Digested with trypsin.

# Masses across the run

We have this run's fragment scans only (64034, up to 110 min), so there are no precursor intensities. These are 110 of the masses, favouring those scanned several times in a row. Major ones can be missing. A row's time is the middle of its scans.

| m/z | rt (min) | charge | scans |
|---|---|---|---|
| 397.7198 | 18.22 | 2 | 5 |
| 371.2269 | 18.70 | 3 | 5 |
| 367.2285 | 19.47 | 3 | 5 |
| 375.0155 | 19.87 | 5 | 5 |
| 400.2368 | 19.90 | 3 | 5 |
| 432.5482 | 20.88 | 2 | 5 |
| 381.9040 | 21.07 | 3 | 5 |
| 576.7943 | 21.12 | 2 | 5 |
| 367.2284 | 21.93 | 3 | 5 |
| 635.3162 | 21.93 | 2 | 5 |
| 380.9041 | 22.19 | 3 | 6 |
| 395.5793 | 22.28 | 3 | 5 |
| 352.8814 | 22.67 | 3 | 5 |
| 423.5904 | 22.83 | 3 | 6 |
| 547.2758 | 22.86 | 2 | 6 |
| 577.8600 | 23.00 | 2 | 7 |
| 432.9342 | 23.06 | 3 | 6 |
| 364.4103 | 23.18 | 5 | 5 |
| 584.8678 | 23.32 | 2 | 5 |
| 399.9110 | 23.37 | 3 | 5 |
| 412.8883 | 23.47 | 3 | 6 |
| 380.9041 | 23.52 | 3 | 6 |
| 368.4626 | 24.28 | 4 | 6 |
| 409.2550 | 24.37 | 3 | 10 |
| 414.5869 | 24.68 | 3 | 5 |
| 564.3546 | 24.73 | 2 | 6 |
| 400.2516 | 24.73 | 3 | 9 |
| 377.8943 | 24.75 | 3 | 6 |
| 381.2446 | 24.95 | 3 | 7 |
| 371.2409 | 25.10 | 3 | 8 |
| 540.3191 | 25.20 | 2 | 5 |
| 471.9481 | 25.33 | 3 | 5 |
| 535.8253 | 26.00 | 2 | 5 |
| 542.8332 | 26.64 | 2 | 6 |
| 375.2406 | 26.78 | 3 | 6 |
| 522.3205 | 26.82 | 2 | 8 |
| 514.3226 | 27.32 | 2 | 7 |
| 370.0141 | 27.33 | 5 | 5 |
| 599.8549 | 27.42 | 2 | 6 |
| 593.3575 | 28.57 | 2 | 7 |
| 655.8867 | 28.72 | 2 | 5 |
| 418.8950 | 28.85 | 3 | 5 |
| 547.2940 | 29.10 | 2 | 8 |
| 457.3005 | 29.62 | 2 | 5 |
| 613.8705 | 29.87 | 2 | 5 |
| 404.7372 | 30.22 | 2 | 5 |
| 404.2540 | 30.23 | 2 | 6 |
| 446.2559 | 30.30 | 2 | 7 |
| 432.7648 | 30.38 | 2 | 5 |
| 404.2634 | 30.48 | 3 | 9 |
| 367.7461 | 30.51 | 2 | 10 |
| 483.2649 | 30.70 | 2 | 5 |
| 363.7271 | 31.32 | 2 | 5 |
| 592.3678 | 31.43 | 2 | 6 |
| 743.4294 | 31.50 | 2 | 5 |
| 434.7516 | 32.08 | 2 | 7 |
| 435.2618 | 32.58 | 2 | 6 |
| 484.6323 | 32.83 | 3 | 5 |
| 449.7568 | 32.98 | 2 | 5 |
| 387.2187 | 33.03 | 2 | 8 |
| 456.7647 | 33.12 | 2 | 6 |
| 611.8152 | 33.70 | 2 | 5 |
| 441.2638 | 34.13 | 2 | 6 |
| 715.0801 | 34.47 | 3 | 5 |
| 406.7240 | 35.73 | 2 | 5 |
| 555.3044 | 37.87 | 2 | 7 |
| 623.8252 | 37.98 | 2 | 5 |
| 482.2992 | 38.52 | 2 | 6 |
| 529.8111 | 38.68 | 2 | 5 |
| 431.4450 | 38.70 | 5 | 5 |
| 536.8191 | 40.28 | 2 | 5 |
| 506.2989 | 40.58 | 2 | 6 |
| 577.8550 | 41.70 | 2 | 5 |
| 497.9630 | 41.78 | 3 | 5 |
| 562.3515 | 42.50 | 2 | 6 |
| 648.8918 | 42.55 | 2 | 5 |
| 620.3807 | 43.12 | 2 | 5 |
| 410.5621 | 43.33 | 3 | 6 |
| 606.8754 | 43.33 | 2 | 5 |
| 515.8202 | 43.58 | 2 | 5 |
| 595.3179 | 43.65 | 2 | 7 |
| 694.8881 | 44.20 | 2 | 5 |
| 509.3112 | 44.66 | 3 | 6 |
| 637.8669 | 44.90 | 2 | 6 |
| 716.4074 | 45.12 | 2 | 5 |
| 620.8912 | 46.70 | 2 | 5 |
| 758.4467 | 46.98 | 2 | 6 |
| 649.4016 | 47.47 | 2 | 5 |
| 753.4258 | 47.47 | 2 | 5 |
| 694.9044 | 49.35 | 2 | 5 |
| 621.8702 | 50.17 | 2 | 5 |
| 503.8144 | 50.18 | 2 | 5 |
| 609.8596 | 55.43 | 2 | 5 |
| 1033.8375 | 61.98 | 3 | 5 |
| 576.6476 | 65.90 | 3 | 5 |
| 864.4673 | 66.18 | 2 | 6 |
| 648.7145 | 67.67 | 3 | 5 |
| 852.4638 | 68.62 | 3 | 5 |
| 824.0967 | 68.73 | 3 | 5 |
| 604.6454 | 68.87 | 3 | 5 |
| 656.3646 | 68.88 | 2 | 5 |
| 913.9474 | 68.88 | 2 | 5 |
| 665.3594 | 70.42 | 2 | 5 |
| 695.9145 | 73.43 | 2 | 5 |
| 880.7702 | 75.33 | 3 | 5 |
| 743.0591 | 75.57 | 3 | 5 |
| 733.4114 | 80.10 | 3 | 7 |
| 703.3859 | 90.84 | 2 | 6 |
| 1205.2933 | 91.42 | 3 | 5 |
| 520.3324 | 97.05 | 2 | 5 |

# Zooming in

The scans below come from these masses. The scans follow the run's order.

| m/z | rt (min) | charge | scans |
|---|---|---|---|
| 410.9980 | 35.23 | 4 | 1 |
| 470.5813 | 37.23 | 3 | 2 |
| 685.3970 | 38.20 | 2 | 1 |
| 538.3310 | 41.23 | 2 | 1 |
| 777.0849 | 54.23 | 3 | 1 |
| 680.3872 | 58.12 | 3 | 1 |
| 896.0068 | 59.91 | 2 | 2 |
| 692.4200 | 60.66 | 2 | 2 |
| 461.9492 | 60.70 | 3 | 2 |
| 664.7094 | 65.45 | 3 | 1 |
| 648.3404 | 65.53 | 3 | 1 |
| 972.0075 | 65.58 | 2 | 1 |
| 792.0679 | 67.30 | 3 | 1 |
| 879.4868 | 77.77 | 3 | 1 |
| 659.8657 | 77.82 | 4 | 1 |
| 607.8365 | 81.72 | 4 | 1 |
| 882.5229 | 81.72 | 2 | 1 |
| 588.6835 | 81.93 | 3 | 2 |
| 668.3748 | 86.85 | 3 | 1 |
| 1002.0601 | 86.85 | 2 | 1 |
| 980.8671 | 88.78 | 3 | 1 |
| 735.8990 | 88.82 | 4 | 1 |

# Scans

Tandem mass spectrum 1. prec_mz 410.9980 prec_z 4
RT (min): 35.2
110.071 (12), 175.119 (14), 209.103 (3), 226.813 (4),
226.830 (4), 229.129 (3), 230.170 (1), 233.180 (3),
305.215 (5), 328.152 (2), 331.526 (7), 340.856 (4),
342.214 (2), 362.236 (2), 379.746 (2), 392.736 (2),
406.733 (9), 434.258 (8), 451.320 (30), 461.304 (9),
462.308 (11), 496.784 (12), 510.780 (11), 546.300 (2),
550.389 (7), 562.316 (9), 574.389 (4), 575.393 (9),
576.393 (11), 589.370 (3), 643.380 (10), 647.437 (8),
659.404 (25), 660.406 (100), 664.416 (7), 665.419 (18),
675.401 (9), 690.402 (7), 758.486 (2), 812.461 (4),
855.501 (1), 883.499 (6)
Ranking:
  [+304.2071]-EQIHAHAVK[+304.2071] (secure, 99%)
What each peak is:
* 451.32 = y1
* 110.07 = imm(H)
* 510.78 = b6^2
* 406.73 = b4^2
* 562.32 = b2
* 675.40 = b3
* 434.26 = b1
* 550.39 = y2
* 883.50 = b5
* 305.22 = cleaved tag
* 812.46 = b4
* 340.86 = b6^3
* 758.49 = y4
* 546.30 = b7^2
* 379.75 = y4^2
* 855.50 = a5

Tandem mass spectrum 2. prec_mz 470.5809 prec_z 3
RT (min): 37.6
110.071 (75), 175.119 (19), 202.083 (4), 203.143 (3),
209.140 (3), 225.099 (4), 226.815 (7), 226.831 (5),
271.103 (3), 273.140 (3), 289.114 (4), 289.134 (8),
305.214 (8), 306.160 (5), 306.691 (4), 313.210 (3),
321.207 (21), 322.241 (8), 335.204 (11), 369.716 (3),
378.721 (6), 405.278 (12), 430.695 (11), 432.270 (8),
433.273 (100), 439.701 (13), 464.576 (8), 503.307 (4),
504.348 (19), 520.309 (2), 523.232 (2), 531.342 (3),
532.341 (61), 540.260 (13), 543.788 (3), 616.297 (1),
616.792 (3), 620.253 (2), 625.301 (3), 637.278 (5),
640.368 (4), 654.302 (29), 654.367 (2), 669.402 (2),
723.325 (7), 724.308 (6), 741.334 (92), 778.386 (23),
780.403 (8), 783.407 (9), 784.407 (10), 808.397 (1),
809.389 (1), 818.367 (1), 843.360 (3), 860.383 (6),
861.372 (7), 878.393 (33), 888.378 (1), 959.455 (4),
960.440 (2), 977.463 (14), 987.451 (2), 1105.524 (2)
Ranking:
  [+304.2071]-QVHSNSFMR (secure, 99%)
What each peak is:
* 433.27 = b1
* 741.33 = y6
* 110.07 = imm(H)
* 532.34 = b2
* 878.39 = y7
* 654.30 = y5
* 175.12 = y1
* 504.35 = a2
* 977.46 = y8
* 439.70 = y7^2
* 540.26 = y4
* 405.28 = a1
* 335.20 = b3^2
* 430.70 = y7-18^2
* 289.13 = y2-17
* 305.21 = cleaved tag
* 464.58 = precursor-18^3
* 723.33 = y6-18
* 861.37 = y7-17
* 860.38 = y7-18
* 724.31 = y6-17
* 378.72 = b4^2
* 306.16 = y2
* 637.28 = y5-17
* 225.10 = HS internal
* 202.08 = SN internal
* 959.46 = y8-18
* 289.11 = SNS internal
* 369.72 = b4-18^2
* 543.79 = b7-18^2
* 271.10 = SNS-18 internal
* 523.23 = y4-17
* 669.40 = b3
* 960.44 = y8-17

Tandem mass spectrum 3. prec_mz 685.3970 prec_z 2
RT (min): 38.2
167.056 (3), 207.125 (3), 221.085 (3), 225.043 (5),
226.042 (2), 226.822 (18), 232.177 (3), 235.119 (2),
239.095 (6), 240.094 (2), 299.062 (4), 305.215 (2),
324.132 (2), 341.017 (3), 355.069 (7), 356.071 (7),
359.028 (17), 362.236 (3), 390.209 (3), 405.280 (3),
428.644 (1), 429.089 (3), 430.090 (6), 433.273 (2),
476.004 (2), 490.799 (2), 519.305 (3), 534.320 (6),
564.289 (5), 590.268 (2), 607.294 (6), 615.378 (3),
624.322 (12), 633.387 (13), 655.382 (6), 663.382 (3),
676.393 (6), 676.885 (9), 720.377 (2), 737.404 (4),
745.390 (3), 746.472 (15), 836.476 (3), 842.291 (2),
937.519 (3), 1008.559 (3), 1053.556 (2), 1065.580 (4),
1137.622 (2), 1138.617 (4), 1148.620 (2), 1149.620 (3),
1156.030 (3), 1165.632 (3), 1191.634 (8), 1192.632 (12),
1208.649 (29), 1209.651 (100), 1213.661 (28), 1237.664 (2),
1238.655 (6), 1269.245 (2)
Ranking:
  [+304.2071]-GATVLPHGTGR (secure, 99%)
What each peak is:
* 746.47 = b5
* 633.39 = b4
* 624.32 = y6
* 676.89 = precursor-17^2
* 607.29 = y6-17
* 676.39 = precursor-18^2
* 534.32 = b3
* 737.40 = y7
* 1008.56 = y10
* 390.21 = y4
* 362.24 = b1
* 405.28 = a2
* 836.48 = y8
* 519.31 = b8^2
* 615.38 = b4-18
* 937.52 = y9
* 433.27 = b2
* 720.38 = y7-17
* 490.80 = b7^2
* 305.22 = cleaved tag

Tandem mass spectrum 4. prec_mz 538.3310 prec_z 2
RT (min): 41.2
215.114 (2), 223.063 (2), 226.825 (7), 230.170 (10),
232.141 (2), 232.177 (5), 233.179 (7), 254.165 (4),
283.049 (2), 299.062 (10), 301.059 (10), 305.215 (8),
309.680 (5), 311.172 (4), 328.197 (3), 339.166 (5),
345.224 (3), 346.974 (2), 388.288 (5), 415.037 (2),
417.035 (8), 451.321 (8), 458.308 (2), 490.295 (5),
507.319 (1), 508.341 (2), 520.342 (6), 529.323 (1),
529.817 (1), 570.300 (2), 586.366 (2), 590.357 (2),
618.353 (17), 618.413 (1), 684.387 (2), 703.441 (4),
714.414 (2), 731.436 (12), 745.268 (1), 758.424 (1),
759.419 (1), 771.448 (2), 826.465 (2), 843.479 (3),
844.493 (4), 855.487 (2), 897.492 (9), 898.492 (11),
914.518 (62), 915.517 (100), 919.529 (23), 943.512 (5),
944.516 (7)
Ranking:
  [+304.2071]-GQQLIGR (favoured, 80%)
  other (outside chance, 20%)
What each peak is:
* 618.35 = b3
* 731.44 = b4
* 305.22 = cleaved tag
* 490.30 = b2
* 703.44 = a4
* 328.20 = y3-17
* 345.22 = y3
* 215.11 = y2-17
* 232.14 = y2
* 458.31 = y4
* 590.36 = a3
* 586.37 = y5
* 529.32 = precursor-18^2
* 529.82 = precursor-17^2

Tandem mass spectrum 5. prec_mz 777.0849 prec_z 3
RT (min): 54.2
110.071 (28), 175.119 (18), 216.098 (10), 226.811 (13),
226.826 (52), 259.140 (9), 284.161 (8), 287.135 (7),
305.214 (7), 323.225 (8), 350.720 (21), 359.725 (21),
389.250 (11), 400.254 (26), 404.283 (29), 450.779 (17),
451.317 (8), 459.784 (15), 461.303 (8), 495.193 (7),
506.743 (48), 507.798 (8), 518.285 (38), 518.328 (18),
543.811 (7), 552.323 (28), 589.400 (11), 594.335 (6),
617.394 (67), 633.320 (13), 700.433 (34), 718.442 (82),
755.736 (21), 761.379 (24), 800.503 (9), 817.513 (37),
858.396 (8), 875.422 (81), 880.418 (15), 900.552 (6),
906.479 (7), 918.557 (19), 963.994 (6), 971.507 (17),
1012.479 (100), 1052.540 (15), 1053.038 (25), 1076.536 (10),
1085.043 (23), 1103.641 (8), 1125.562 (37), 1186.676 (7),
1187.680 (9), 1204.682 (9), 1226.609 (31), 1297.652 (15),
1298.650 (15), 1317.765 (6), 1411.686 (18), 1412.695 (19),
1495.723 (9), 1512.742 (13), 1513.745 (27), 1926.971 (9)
Ranking:
  [+304.2071]-VGGVTVTNATLHNQDEITR (secure, 99%)
What each peak is:
* 1012.48 = y8
* 718.44 = b5
* 875.42 = y7
* 617.39 = b4
* 506.74 = y8^2
* 1125.56 = y9
* 817.51 = b6
* 700.43 = b5-18
* 1226.61 = y10
* 404.28 = b1
* 110.07 = imm(H)
* 761.38 = y6
* 918.56 = b7
* 1412.70 = y12 iso1
* 518.33 = b3
* 175.12 = y1
* 1411.69 = y12
* 1298.65 = y11 iso1
* 1297.65 = y11
* 1512.74 = y13
* 633.32 = y5
* 389.25 = y3
* 589.40 = a4
* 216.10 = TN internal
* 259.14 = y2-17
* 1495.72 = y13-17
* 1204.68 = b10
* 1187.68 = b10-18 iso1
* 858.40 = y7-17
* 1103.64 = b9
* 461.30 = b2
* 305.21 = cleaved tag
* 906.48 = b15^2
* 1186.68 = b10-18
* 495.19 = HNQD internal
* 287.14 = TNA internal
* 1317.77 = b11
* 900.55 = b7-18

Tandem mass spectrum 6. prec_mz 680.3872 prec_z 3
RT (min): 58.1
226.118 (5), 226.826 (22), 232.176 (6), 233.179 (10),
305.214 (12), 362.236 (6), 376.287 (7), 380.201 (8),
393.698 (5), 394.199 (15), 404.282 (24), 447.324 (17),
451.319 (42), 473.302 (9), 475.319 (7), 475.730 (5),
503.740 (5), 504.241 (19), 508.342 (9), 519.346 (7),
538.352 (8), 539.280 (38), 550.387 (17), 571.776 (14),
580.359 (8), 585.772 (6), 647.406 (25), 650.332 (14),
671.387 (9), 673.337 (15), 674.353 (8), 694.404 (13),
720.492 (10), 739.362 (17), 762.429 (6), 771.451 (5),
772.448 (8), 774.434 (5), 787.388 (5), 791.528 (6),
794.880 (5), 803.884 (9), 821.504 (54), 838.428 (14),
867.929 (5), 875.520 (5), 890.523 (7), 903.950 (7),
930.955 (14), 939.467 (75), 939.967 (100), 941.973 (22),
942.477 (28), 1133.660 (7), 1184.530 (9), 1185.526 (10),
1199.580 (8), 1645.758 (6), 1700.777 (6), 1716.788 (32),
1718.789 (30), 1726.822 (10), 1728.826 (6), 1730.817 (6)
Ranking:
  [+304.2071]-ASM[+15.9949]EVPSPQAGIVK[+304.2071] isolated at M+1 (favoured, 80%)
  other (outside chance, 20%)
What each peak is:
* 451.32 = y1
* 550.39 = y2
* 739.36 = b4
* 838.43 = b5
* 305.21 = cleaved tag
* 720.49 = y4
* 791.53 = y5
* 774.43 = b5-64

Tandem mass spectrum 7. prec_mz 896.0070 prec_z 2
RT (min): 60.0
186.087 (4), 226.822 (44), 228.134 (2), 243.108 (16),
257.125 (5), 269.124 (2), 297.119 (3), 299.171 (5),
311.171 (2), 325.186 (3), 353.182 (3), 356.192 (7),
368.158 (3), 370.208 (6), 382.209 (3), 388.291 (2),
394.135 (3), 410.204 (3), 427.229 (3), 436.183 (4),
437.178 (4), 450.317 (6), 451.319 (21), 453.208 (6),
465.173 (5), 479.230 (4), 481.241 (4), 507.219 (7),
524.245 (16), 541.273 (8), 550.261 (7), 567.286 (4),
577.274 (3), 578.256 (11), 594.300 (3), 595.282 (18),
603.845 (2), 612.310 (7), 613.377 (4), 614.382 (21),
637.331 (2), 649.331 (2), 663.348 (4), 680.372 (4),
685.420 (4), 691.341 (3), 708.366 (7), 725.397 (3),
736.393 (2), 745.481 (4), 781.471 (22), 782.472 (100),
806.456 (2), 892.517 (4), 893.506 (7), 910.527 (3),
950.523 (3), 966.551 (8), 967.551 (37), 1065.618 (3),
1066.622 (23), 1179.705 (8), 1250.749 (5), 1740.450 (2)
Ranking:
  NGALNAAIVGQPAYK[+304.2071] (secure, 98%)
What each peak is:
* 782.47 = y4
* 967.55 = y6
* 1066.62 = y7
* 451.32 = y1
* 614.38 = y2
* 595.28 = b7-17
* 524.25 = b6-17
* 243.11 = b3
* 1179.71 = y8
* 541.27 = b6
* 708.37 = b8-17
* 612.31 = b7
* 356.19 = b4
* 893.51 = y5-17
* 453.21 = b5-17
* 370.21 = ALNA internal
* 1250.75 = y9
* 257.13 = NAA internal
* 299.17 = ALN internal
* 186.09 = NA internal
* 685.42 = y3
* 594.30 = b7-18
* 382.21 = VGQP internal
* 950.52 = y6-17
* 725.40 = b8
* 910.53 = y5
* 228.13 = LN internal
* 806.46 = b9-18

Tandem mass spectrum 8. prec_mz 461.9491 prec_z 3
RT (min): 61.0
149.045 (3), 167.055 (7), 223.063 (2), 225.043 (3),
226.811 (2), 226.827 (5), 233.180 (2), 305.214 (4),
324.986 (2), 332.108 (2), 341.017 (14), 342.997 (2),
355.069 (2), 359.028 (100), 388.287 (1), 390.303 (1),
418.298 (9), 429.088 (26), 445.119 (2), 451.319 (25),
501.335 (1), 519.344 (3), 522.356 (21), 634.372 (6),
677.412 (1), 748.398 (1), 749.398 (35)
Ranking:
  [+304.2071]-LTDDLAK[+304.2071] (secure, 99%)
What each peak is:
* 749.40 = b4
* 451.32 = y1
* 522.36 = y2
* 418.30 = b1
* 634.37 = b3
* 305.21 = cleaved tag
* 519.34 = b2
* 332.11 = TDD internal
* 501.34 = b2-18
* 390.30 = a1

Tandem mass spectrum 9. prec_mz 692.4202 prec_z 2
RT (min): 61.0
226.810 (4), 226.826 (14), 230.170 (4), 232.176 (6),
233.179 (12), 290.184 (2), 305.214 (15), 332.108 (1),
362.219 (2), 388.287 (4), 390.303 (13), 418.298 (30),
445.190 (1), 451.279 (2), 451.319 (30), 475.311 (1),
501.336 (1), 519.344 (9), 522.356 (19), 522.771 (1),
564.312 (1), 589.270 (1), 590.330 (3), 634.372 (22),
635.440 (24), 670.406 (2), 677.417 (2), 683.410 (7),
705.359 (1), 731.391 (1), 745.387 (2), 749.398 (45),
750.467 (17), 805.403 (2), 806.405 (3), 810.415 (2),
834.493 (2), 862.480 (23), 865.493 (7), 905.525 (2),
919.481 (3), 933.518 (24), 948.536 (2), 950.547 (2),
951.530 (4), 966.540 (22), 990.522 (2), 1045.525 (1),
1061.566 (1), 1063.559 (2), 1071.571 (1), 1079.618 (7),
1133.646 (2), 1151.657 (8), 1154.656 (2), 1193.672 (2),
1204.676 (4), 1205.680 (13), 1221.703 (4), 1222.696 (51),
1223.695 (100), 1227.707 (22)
Same neutral mass as scan 8, in a different charge state and at about the same time. Shared peaks include scan 8's b1, b2, b3, b4, y1 and y2.
Ranking:
  [+304.2071]-LTDDLAK[+304.2071] (secure, 99%)
What each peak is:
* 749.40 = b4
* 418.30 = b1
* 451.32 = y1
* 635.44 = y3
* 933.52 = b6
* 862.48 = b5
* 634.37 = b3
* 966.54 = y6
* 522.36 = y2
* 750.47 = y4
* 305.21 = cleaved tag
* 390.30 = a1
* 519.34 = b2
* 865.49 = y5
* 683.41 = precursor-18^2
* 834.49 = a5
* 905.53 = a6
* 948.54 = y6-18
* 731.39 = b4-18
* 332.11 = TDD internal
* 501.34 = b2-18
* 445.19 = TDDL internal

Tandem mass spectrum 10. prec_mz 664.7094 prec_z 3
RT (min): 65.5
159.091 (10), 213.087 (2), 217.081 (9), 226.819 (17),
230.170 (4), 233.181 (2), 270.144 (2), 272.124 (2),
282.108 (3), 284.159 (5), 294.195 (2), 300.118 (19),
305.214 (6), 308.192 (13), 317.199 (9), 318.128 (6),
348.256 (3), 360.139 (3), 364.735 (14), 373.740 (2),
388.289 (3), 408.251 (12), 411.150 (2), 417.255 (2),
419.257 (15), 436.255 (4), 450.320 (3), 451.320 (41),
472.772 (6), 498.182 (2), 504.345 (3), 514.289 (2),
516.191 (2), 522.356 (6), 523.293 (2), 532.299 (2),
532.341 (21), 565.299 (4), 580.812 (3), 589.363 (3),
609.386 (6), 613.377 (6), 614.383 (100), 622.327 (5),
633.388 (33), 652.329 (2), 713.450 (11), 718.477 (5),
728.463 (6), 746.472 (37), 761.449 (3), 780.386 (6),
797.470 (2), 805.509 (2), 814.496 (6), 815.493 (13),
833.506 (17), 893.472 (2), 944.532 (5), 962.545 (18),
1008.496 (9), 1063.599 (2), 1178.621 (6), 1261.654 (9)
Ranking:
  [+304.2071]-NITLSETDTVYK[+304.2071] (secure, 99%)
What each peak is:
* 614.38 = y2
* 451.32 = y1
* 746.47 = b4
* 633.39 = b3
* 532.34 = b2
* 300.12 = SET-18 internal
* 962.55 = b6
* 833.51 = b5
* 419.26 = b1
* 815.49 = b5-18
* 713.45 = y3
* 1261.65 = b9-18
* 217.08 = SE internal
* 305.21 = cleaved tag
* 318.13 = SET internal
* 728.46 = b4-18
* 1178.62 = b8
* 814.50 = y4
* 944.53 = b6-18
* 718.48 = a4
* 504.35 = a2
* 797.47 = y4-17
* 1063.60 = b7
* 805.51 = a5

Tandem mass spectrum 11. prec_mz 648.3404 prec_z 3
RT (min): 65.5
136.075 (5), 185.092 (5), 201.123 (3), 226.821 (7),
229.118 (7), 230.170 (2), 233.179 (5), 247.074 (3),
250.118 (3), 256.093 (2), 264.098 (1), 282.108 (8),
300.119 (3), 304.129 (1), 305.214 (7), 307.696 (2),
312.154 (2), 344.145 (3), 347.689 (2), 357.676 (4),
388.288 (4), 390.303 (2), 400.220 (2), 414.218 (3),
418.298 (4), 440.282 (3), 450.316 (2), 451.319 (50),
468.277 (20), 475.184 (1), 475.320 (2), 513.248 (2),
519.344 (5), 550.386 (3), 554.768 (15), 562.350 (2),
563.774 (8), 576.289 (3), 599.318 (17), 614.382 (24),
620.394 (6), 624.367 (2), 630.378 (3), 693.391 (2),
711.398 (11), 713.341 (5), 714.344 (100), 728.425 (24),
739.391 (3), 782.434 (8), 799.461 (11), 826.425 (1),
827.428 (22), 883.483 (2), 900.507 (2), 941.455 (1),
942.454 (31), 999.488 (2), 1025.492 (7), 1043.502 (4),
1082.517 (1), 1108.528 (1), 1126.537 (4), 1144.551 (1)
Ranking:
  [+304.2071]-YMDIDTTANYK[+304.2071] (secure, 99%)
What each peak is:
* 714.34 = b3
* 451.32 = y1
* 942.45 = b5
* 614.38 = y2
* 728.43 = y3
* 827.43 = b4
* 468.28 = b1
* 599.32 = b2
* 799.46 = y4
* 711.40 = y3-17
* 782.43 = y4-17
* 1025.49 = b6-18
* 229.12 = DI internal
* 305.21 = cleaved tag
* 136.08 = imm(Y)
* 1043.50 = b6
* 1126.54 = b7-18
* 344.15 = DID internal
* 440.28 = a1
* 201.12 = DI-28 internal
* 247.07 = MD internal
* 307.70 = y2^2
* 883.48 = y5-17
* 900.51 = y5
* 475.18 = MDID internal
* 1144.55 = b7

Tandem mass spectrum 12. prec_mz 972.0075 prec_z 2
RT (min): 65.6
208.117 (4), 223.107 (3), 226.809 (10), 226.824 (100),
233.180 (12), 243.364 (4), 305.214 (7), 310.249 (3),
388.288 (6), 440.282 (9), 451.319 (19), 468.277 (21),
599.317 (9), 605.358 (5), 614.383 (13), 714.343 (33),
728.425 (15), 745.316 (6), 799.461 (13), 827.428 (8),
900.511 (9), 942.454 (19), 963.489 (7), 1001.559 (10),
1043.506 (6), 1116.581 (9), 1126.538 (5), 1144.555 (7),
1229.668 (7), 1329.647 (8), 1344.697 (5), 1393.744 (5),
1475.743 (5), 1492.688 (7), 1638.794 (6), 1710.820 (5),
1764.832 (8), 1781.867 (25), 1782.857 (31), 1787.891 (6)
Same neutral mass as scan 11, in a different charge state and at about the same time. The peaks in common include that scan's b5, b6, b7, y1, y2, y3, y4 and y5.
Ranking:
  [+304.2071]-YMDIDTTANYK[+304.2071] (secure, 99%)
What each peak is:
* 714.34 = b3
* 468.28 = b1
* 451.32 = y1
* 942.45 = b5
* 728.43 = y3
* 614.38 = y2
* 799.46 = y4
* 1001.56 = y6
* 1116.58 = y7
* 599.32 = b2
* 900.51 = y5
* 440.28 = a1
* 827.43 = b4
* 963.49 = precursor-17^2
* 1492.69 = b10
* 305.21 = cleaved tag
* 1144.56 = b7
* 1229.67 = y8
* 1043.51 = b6
* 1126.54 = b7-18
* 1475.74 = y10
* 1344.70 = y9

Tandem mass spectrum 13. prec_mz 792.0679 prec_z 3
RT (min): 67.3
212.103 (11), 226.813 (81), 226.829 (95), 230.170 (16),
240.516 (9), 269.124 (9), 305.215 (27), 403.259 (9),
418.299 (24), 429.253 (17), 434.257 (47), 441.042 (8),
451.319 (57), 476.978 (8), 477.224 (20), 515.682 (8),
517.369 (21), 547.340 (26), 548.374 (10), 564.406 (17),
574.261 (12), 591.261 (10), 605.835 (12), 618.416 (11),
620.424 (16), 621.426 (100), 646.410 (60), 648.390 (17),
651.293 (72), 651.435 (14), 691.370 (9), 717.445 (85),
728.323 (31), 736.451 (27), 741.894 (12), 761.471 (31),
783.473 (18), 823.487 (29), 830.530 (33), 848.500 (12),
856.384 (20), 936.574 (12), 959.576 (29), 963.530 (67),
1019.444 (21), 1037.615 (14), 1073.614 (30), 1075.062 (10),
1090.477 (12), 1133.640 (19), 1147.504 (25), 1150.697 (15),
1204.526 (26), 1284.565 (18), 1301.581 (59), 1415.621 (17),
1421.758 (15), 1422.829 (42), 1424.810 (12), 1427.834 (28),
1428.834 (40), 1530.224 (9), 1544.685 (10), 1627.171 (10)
Ranking:
  [+304.2071]-IVEALENPGGAYQHNGMNR (secure, 99%)
What each peak is:
* 717.45 = b4
* 651.29 = y12^2
* 646.41 = b3
* 1301.58 = y12
* 830.53 = b5
* 728.32 = y6
* 1073.61 = b7
* 959.58 = b6
* 305.22 = cleaved tag
* 1204.53 = y11
* 1147.50 = y10
* 418.30 = b1
* 1019.44 = y8
* 517.37 = b2
* 856.38 = y7
* 477.22 = y4
* 1284.57 = y12-17
* 1415.62 = y13
* 574.26 = y10^2
* 1090.48 = y9
* 212.10 = PGG internal
* 618.42 = a3
* 591.26 = y5
* 269.12 = NPG internal

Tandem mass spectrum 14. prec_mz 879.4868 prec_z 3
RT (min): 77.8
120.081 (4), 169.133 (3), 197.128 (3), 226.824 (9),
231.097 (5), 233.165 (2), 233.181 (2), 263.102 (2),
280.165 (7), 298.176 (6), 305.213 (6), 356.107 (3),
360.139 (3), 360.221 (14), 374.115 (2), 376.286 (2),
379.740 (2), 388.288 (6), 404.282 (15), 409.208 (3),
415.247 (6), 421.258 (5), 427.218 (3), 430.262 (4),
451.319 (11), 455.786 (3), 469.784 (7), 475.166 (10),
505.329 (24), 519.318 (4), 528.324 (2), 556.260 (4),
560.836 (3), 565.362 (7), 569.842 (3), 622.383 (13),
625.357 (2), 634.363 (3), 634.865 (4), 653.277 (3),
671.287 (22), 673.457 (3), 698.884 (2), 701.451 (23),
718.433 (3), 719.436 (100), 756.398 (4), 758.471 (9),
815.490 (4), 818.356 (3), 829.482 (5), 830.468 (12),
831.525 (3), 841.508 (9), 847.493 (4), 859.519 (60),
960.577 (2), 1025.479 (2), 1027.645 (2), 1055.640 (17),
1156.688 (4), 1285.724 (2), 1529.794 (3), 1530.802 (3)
Ranking:
  [+304.2071]-VTPVGTPVTEEDFLQPGNK[+304.2071] (secure, 99%)
What each peak is:
* 719.44 = y4
* 859.52 = b6
* 505.33 = b2
* 701.45 = b4
* 671.29 = PVTEED internal
* 1055.64 = b8
* 404.28 = b1
* 360.22 = y4^2
* 622.38 = y3
* 830.47 = y5-17
* 451.32 = y1
* 475.17 = TEED internal
* 758.47 = b5
* 841.51 = b6-18
* 280.17 = TPV-18 internal
* 565.36 = y2
* 298.18 = TPV internal
* 305.21 = cleaved tag
* 231.10 = TE internal
* 847.49 = y5
* 556.26 = PVTEE internal
* 120.08 = imm(F)
* 1156.69 = b9
* 169.13 = PV-28 internal
* 360.14 = TEE internal
* 197.13 = PV internal
* 831.53 = a6
* 1530.80 = b12 iso1
* 673.46 = a4
* 427.22 = PVTE internal
* 1529.79 = b12
* 376.29 = a1
* 263.10 = DF internal
* 1027.65 = a8
* 960.58 = y6
* 1285.72 = b10

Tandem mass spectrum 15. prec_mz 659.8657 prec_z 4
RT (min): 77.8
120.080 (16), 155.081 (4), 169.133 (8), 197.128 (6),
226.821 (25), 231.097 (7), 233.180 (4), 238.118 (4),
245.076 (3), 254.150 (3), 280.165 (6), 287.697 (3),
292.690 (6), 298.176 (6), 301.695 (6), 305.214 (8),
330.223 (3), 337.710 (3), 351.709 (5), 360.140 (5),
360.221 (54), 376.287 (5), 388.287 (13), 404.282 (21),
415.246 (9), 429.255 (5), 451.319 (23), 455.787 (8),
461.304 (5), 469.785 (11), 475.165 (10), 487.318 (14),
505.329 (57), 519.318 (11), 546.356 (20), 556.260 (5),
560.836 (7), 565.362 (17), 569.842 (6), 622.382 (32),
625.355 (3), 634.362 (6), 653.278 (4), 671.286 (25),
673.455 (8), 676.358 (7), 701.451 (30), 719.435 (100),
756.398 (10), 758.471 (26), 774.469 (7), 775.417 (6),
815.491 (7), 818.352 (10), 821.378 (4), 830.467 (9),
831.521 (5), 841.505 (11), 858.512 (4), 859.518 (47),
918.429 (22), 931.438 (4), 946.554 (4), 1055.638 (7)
The same neutral mass as scan 14, at another charge and at about the same time. The peaks in common include that scan's b5, b6, b8, y1, y2, y3, y4 and y4^2.
Ranking:
  [+304.2071]-VTPVGTPVTEEDFLQPGNK[+304.2071] (secure, 99%)
What each peak is:
* 719.44 = y4
* 505.33 = b2
* 360.22 = y4^2
* 859.52 = b6
* 622.38 = y3
* 701.45 = b4
* 758.47 = b5
* 671.29 = PVTEED internal
* 451.32 = y1
* 404.28 = b1
* 565.36 = y2
* 120.08 = imm(F)
* 487.32 = b2-18
* 841.51 = b6-18
* 475.17 = TEED internal
* 830.47 = y5-17
* 673.46 = a4
* 305.21 = cleaved tag
* 169.13 = PV-28 internal
* 1055.64 = b8
* 676.36 = y9^2
* 231.10 = TE internal
* 197.13 = PV internal
* 280.17 = TPV-18 internal
* 298.18 = TPV internal
* 831.52 = a6
* 351.71 = y4-17^2
* 556.26 = PVTEE internal
* 360.14 = TEE internal
* 376.29 = a1
* 155.08 = PG internal
* 245.08 = ED internal
* 254.15 = PVG internal
Apparently also in the isolation window: [+304.2071]-GLAIDTALPSGEEFPR, 3+, precursor 659.69. Ions: b3 546.36, b5 774.47, y7 821.38, y8 918.43, b7 946.55

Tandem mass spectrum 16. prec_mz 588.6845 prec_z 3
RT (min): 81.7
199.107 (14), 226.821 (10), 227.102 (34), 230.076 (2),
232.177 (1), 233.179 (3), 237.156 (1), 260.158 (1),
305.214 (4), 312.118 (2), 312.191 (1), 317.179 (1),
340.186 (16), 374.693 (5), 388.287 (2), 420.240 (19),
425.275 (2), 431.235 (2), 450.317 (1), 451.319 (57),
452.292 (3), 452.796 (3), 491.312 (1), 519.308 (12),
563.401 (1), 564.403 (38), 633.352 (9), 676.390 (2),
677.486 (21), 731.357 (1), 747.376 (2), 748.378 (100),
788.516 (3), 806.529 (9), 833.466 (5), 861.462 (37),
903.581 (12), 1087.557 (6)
Ranking:
  [+304.2071]-DVNDLPELLK[+304.2071] (secure, 99%)
What each peak is:
* 748.38 = b4
* 451.32 = y1
* 564.40 = y2
* 861.46 = b5
* 227.10 = PE internal
* 677.49 = y3
* 420.24 = b1
* 340.19 = LPE internal
* 199.11 = PE-28 internal
* 519.31 = b2
* 903.58 = y5
* 633.35 = b3
* 806.53 = y4
* 1087.56 = b7
* 833.47 = a5
* 305.21 = cleaved tag
* 452.80 = y5^2 iso1
* 452.29 = y5^2
* 788.52 = y4-18
* 230.08 = ND internal
* 491.31 = a2
* 731.36 = b4-17

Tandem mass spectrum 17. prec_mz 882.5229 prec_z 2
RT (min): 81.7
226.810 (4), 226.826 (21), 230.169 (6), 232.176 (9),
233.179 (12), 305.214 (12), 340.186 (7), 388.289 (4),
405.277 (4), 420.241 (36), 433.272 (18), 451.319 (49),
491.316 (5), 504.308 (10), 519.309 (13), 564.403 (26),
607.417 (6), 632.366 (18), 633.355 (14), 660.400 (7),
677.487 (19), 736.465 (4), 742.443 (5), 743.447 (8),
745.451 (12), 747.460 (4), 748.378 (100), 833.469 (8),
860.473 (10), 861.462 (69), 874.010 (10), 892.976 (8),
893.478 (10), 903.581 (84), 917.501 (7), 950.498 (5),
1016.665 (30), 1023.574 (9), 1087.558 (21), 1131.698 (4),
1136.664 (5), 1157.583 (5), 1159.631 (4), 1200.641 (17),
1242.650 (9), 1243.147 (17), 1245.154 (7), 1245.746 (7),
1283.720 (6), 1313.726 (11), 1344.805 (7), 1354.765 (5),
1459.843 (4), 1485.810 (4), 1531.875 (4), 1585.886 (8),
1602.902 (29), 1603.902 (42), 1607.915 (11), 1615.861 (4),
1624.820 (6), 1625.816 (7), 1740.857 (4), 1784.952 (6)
Same neutral mass as scan 16, at another charge and at about the same time. Recurring here: scan 16's b3, b4, b5, b7, y1, y2, y3 and y5.
Ranking:
  [+304.2071]-DVNDLPELLK[+304.2071] (secure, 99%)
What each peak is:
* 748.38 = b4
* 903.58 = y5
* 861.46 = b5
* 451.32 = y1
* 420.24 = b1
* 1016.67 = y6
* 564.40 = y2
* 1087.56 = b7
* 677.49 = y3
* 1200.64 = b8
* 633.36 = b3
* 519.31 = b2
* 305.21 = cleaved tag
* 1313.73 = b9
* 874.01 = precursor-17^2
* 833.47 = a5
* 1245.75 = y8
* 340.19 = LPE internal
* 1344.81 = y9
* 491.32 = a2
* 1131.70 = y7

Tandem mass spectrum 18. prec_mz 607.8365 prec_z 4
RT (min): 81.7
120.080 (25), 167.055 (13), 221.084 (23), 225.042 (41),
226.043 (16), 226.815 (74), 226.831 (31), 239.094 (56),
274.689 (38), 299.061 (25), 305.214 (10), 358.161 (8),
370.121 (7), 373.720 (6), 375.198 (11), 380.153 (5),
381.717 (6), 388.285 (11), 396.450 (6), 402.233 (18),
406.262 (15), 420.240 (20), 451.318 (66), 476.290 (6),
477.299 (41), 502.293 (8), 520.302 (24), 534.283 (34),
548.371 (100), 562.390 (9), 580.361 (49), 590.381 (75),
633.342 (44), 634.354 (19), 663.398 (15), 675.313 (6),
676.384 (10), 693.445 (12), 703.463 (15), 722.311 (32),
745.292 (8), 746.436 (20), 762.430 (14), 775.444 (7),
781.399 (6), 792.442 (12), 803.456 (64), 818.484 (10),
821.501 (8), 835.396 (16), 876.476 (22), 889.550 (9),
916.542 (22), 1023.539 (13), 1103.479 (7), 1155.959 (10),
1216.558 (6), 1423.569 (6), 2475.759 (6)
Ranking:
  [+304.2071]-AGSLEGGFPSSALEGAIEK[+304.2071] (probable, 90%)
What each peak is:
* 451.32 = y1
* 580.36 = y2
* 120.08 = imm(F)
* 520.30 = b3
* 876.48 = b7
* 762.43 = b5
* 1023.54 = b8
* 693.45 = y3
* 305.21 = cleaved tag
* 502.29 = b3-18
* 821.50 = y5

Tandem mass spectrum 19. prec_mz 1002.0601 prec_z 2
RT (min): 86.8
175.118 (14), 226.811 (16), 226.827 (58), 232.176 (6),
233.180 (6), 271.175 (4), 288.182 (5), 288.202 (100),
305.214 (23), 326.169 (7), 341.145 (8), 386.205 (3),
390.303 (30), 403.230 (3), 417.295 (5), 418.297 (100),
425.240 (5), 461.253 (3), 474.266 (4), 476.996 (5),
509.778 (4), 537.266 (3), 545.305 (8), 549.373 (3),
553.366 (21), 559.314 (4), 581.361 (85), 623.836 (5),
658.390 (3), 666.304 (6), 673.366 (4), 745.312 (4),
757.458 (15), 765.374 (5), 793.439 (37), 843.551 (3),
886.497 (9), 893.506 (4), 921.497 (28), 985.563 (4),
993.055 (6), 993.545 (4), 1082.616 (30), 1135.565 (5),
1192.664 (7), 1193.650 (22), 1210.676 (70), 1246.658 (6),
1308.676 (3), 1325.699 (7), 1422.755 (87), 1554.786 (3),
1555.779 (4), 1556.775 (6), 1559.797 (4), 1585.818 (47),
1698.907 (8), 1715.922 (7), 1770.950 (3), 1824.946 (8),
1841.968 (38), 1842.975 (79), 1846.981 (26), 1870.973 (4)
Ranking:
  [+304.2071]-LYPDQPVEVLAADLR (secure, 99%)
What each peak is:
* 288.20 = y2
* 418.30 = b1
* 1422.76 = y13
* 581.36 = b2
* 1210.68 = y11
* 1585.82 = y14
* 793.44 = b4
* 390.30 = a1
* 1082.62 = y10
* 921.50 = b5
* 305.21 = cleaved tag
* 1193.65 = y11-17
* 553.37 = a2
* 757.46 = y7
* 175.12 = y1
* 886.50 = y8
* 545.31 = y5
* 341.15 = PDQ internal
* 326.17 = PVE internal
* 1715.92 = b13
* 1192.66 = y11-18
* 1325.70 = y12
* 993.06 = precursor-18^2
* 666.30 = PDQPVE internal
* 1246.66 = b8
* 425.24 = PVEV internal
* 993.55 = precursor-17^2
* 893.51 = a5
* 271.18 = y2-17
* 474.27 = y4
* 985.56 = y9
* 537.27 = PDQPV internal
* 403.23 = y3
* 658.39 = y6
* 1308.68 = y12-17
* 386.21 = y3-17

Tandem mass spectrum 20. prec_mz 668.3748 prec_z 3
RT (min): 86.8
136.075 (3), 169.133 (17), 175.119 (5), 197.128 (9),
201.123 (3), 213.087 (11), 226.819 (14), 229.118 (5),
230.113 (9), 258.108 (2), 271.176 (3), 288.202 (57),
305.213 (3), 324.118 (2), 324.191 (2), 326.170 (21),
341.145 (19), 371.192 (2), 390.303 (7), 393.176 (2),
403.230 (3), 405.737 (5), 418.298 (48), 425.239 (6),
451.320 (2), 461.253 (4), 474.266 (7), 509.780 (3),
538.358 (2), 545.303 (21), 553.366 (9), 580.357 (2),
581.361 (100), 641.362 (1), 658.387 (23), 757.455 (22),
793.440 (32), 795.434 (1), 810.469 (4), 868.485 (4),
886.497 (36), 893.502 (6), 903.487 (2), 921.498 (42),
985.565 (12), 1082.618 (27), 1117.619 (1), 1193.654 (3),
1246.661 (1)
The same neutral mass as scan 19, in a different charge state and at about the same time. Recurring here: scan 19's y3, y4, y5, y6, y7, y8, y9 and y10.
Ranking:
  [+304.2071]-LYPDQPVEVLAADLR (secure, 99%)
What each peak is:
* 581.36 = b2
* 288.20 = y2
* 418.30 = b1
* 921.50 = b5
* 886.50 = y8
* 793.44 = b4
* 1082.62 = y10
* 658.39 = y6
* 757.46 = y7
* 326.17 = PVE internal
* 545.30 = y5
* 341.15 = PDQ internal
* 169.13 = PV-28 internal
* 985.57 = y9
* 213.09 = PD internal
* 197.13 = PV internal
* 553.37 = a2
* 390.30 = a1
* 474.27 = y4
* 425.24 = PVEV internal
* 893.50 = a5
* 229.12 = VE internal
* 175.12 = y1
* 868.49 = y8-18
* 403.23 = y3
* 271.18 = y2-17
* 305.21 = cleaved tag
* 201.12 = VE-28 internal
* 1193.65 = y11-17
* 136.08 = imm(Y)
* 903.49 = b5-18
* 371.19 = LAAD internal
* 258.11 = AAD internal
* 641.36 = y6-17
* 1246.66 = b8
* 1117.62 = b7

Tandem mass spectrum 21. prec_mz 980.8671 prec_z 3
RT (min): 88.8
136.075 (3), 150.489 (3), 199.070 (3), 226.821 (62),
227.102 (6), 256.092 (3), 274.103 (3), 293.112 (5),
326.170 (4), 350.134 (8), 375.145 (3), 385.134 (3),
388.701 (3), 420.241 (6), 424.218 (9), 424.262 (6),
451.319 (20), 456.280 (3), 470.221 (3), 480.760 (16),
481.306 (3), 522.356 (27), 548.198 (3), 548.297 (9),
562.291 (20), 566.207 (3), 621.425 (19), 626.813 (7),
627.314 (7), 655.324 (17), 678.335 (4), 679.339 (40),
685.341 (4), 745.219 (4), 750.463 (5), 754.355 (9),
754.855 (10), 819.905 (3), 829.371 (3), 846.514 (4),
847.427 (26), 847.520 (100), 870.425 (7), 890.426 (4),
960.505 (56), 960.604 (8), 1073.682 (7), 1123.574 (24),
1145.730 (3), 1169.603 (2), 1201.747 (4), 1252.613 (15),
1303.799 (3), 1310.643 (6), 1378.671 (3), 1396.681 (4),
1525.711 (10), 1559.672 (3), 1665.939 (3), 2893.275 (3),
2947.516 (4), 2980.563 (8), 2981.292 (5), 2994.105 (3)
Ranking:
  [+304.2071]-DQMPALYEGSEITGALLPEVAK[+304.2071] (secure, 99%)
What each peak is:
* 847.52 = y5
* 960.51 = b6
* 679.34 = b3
* 522.36 = y2
* 847.43 = b5
* 1123.57 = b7
* 451.32 = y1
* 621.43 = y3
* 1252.61 = b8
* 1525.71 = b11
* 548.30 = b2
* 350.13 = YEG internal
* 960.60 = y6
* 1073.68 = y7
* 227.10 = PE internal
* 420.24 = b1
* 424.26 = y5^2
* 750.46 = y4
* 293.11 = YE internal
* 1201.75 = y9
* 1396.68 = b10
* 326.17 = PEV internal
* 274.10 = EGS internal
* 256.09 = EGS-18 internal
* 1378.67 = b10-18
* 136.08 = imm(Y)

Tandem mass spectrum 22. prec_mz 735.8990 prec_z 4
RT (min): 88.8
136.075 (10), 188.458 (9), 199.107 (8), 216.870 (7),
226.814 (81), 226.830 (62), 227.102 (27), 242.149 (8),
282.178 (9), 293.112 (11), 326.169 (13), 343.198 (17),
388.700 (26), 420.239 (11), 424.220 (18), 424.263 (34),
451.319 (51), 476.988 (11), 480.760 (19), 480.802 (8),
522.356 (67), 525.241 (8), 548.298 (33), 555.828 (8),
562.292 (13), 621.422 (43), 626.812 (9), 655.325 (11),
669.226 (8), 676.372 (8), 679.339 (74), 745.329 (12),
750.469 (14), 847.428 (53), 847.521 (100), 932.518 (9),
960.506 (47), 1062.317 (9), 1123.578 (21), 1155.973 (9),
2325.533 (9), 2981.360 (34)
Same neutral mass as scan 21, at another charge and at about the same time. Shared peaks include that scan's b6, b7, y1, y2, y3, y4, y5 and y5^2.
Ranking:
  [+304.2071]-DQMPALYEGSEITGALLPEVAK[+304.2071] (secure, 99%)
What each peak is:
* 847.52 = y5
* 679.34 = b3
* 522.36 = y2
* 847.43 = b5
* 451.32 = y1
* 960.51 = b6
* 621.42 = y3
* 424.26 = y5^2
* 548.30 = b2
* 227.10 = PE internal
* 1123.58 = b7
* 343.20 = ITGA internal
* 750.47 = y4
* 326.17 = PEV internal
* 420.24 = b1
* 293.11 = YE internal
* 136.08 = imm(Y)
* 932.52 = a6
* 282.18 = PAL internal
* 480.80 = y6^2
* 199.11 = PE-28 internal
* 242.15 = GAL internal

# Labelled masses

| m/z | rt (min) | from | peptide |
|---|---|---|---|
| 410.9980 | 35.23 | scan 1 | [+304.2071]-EQIHAHAVK[+304.2071] |
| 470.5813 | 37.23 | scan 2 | [+304.2071]-QVHSNSFMR |
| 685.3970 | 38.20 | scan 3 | [+304.2071]-GATVLPHGTGR |
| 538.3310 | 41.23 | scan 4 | [+304.2071]-GQQLIGR (uncertain) |
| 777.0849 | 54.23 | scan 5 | [+304.2071]-VGGVTVTNATLHNQDEITR |
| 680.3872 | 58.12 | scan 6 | [+304.2071]-ASM[+15.9949]EVPSPQAGIVK[+304.2071] isolated at M+1 (uncertain) |
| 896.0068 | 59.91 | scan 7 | NGALNAAIVGQPAYK[+304.2071] |
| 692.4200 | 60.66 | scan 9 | [+304.2071]-LTDDLAK[+304.2071] |
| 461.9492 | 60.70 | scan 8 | [+304.2071]-LTDDLAK[+304.2071] |
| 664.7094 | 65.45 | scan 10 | [+304.2071]-NITLSETDTVYK[+304.2071] |
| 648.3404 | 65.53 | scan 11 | [+304.2071]-YMDIDTTANYK[+304.2071] |
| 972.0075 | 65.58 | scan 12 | [+304.2071]-YMDIDTTANYK[+304.2071] |
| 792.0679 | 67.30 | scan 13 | [+304.2071]-IVEALENPGGAYQHNGMNR |
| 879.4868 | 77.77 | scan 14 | [+304.2071]-VTPVGTPVTEEDFLQPGNK[+304.2071] |
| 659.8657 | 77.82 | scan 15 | [+304.2071]-VTPVGTPVTEEDFLQPGNK[+304.2071] |
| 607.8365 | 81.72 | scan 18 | [+304.2071]-AGSLEGGFPSSALEGAIEK[+304.2071] |
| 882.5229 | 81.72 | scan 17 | [+304.2071]-DVNDLPELLK[+304.2071] |
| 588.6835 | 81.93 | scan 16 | [+304.2071]-DVNDLPELLK[+304.2071] |
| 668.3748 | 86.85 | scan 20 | [+304.2071]-LYPDQPVEVLAADLR |
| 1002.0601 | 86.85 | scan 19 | [+304.2071]-LYPDQPVEVLAADLR |
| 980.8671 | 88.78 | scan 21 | [+304.2071]-DQMPALYEGSEITGALLPEVAK[+304.2071] |
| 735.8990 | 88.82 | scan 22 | [+304.2071]-DQMPALYEGSEITGALLPEVAK[+304.2071] |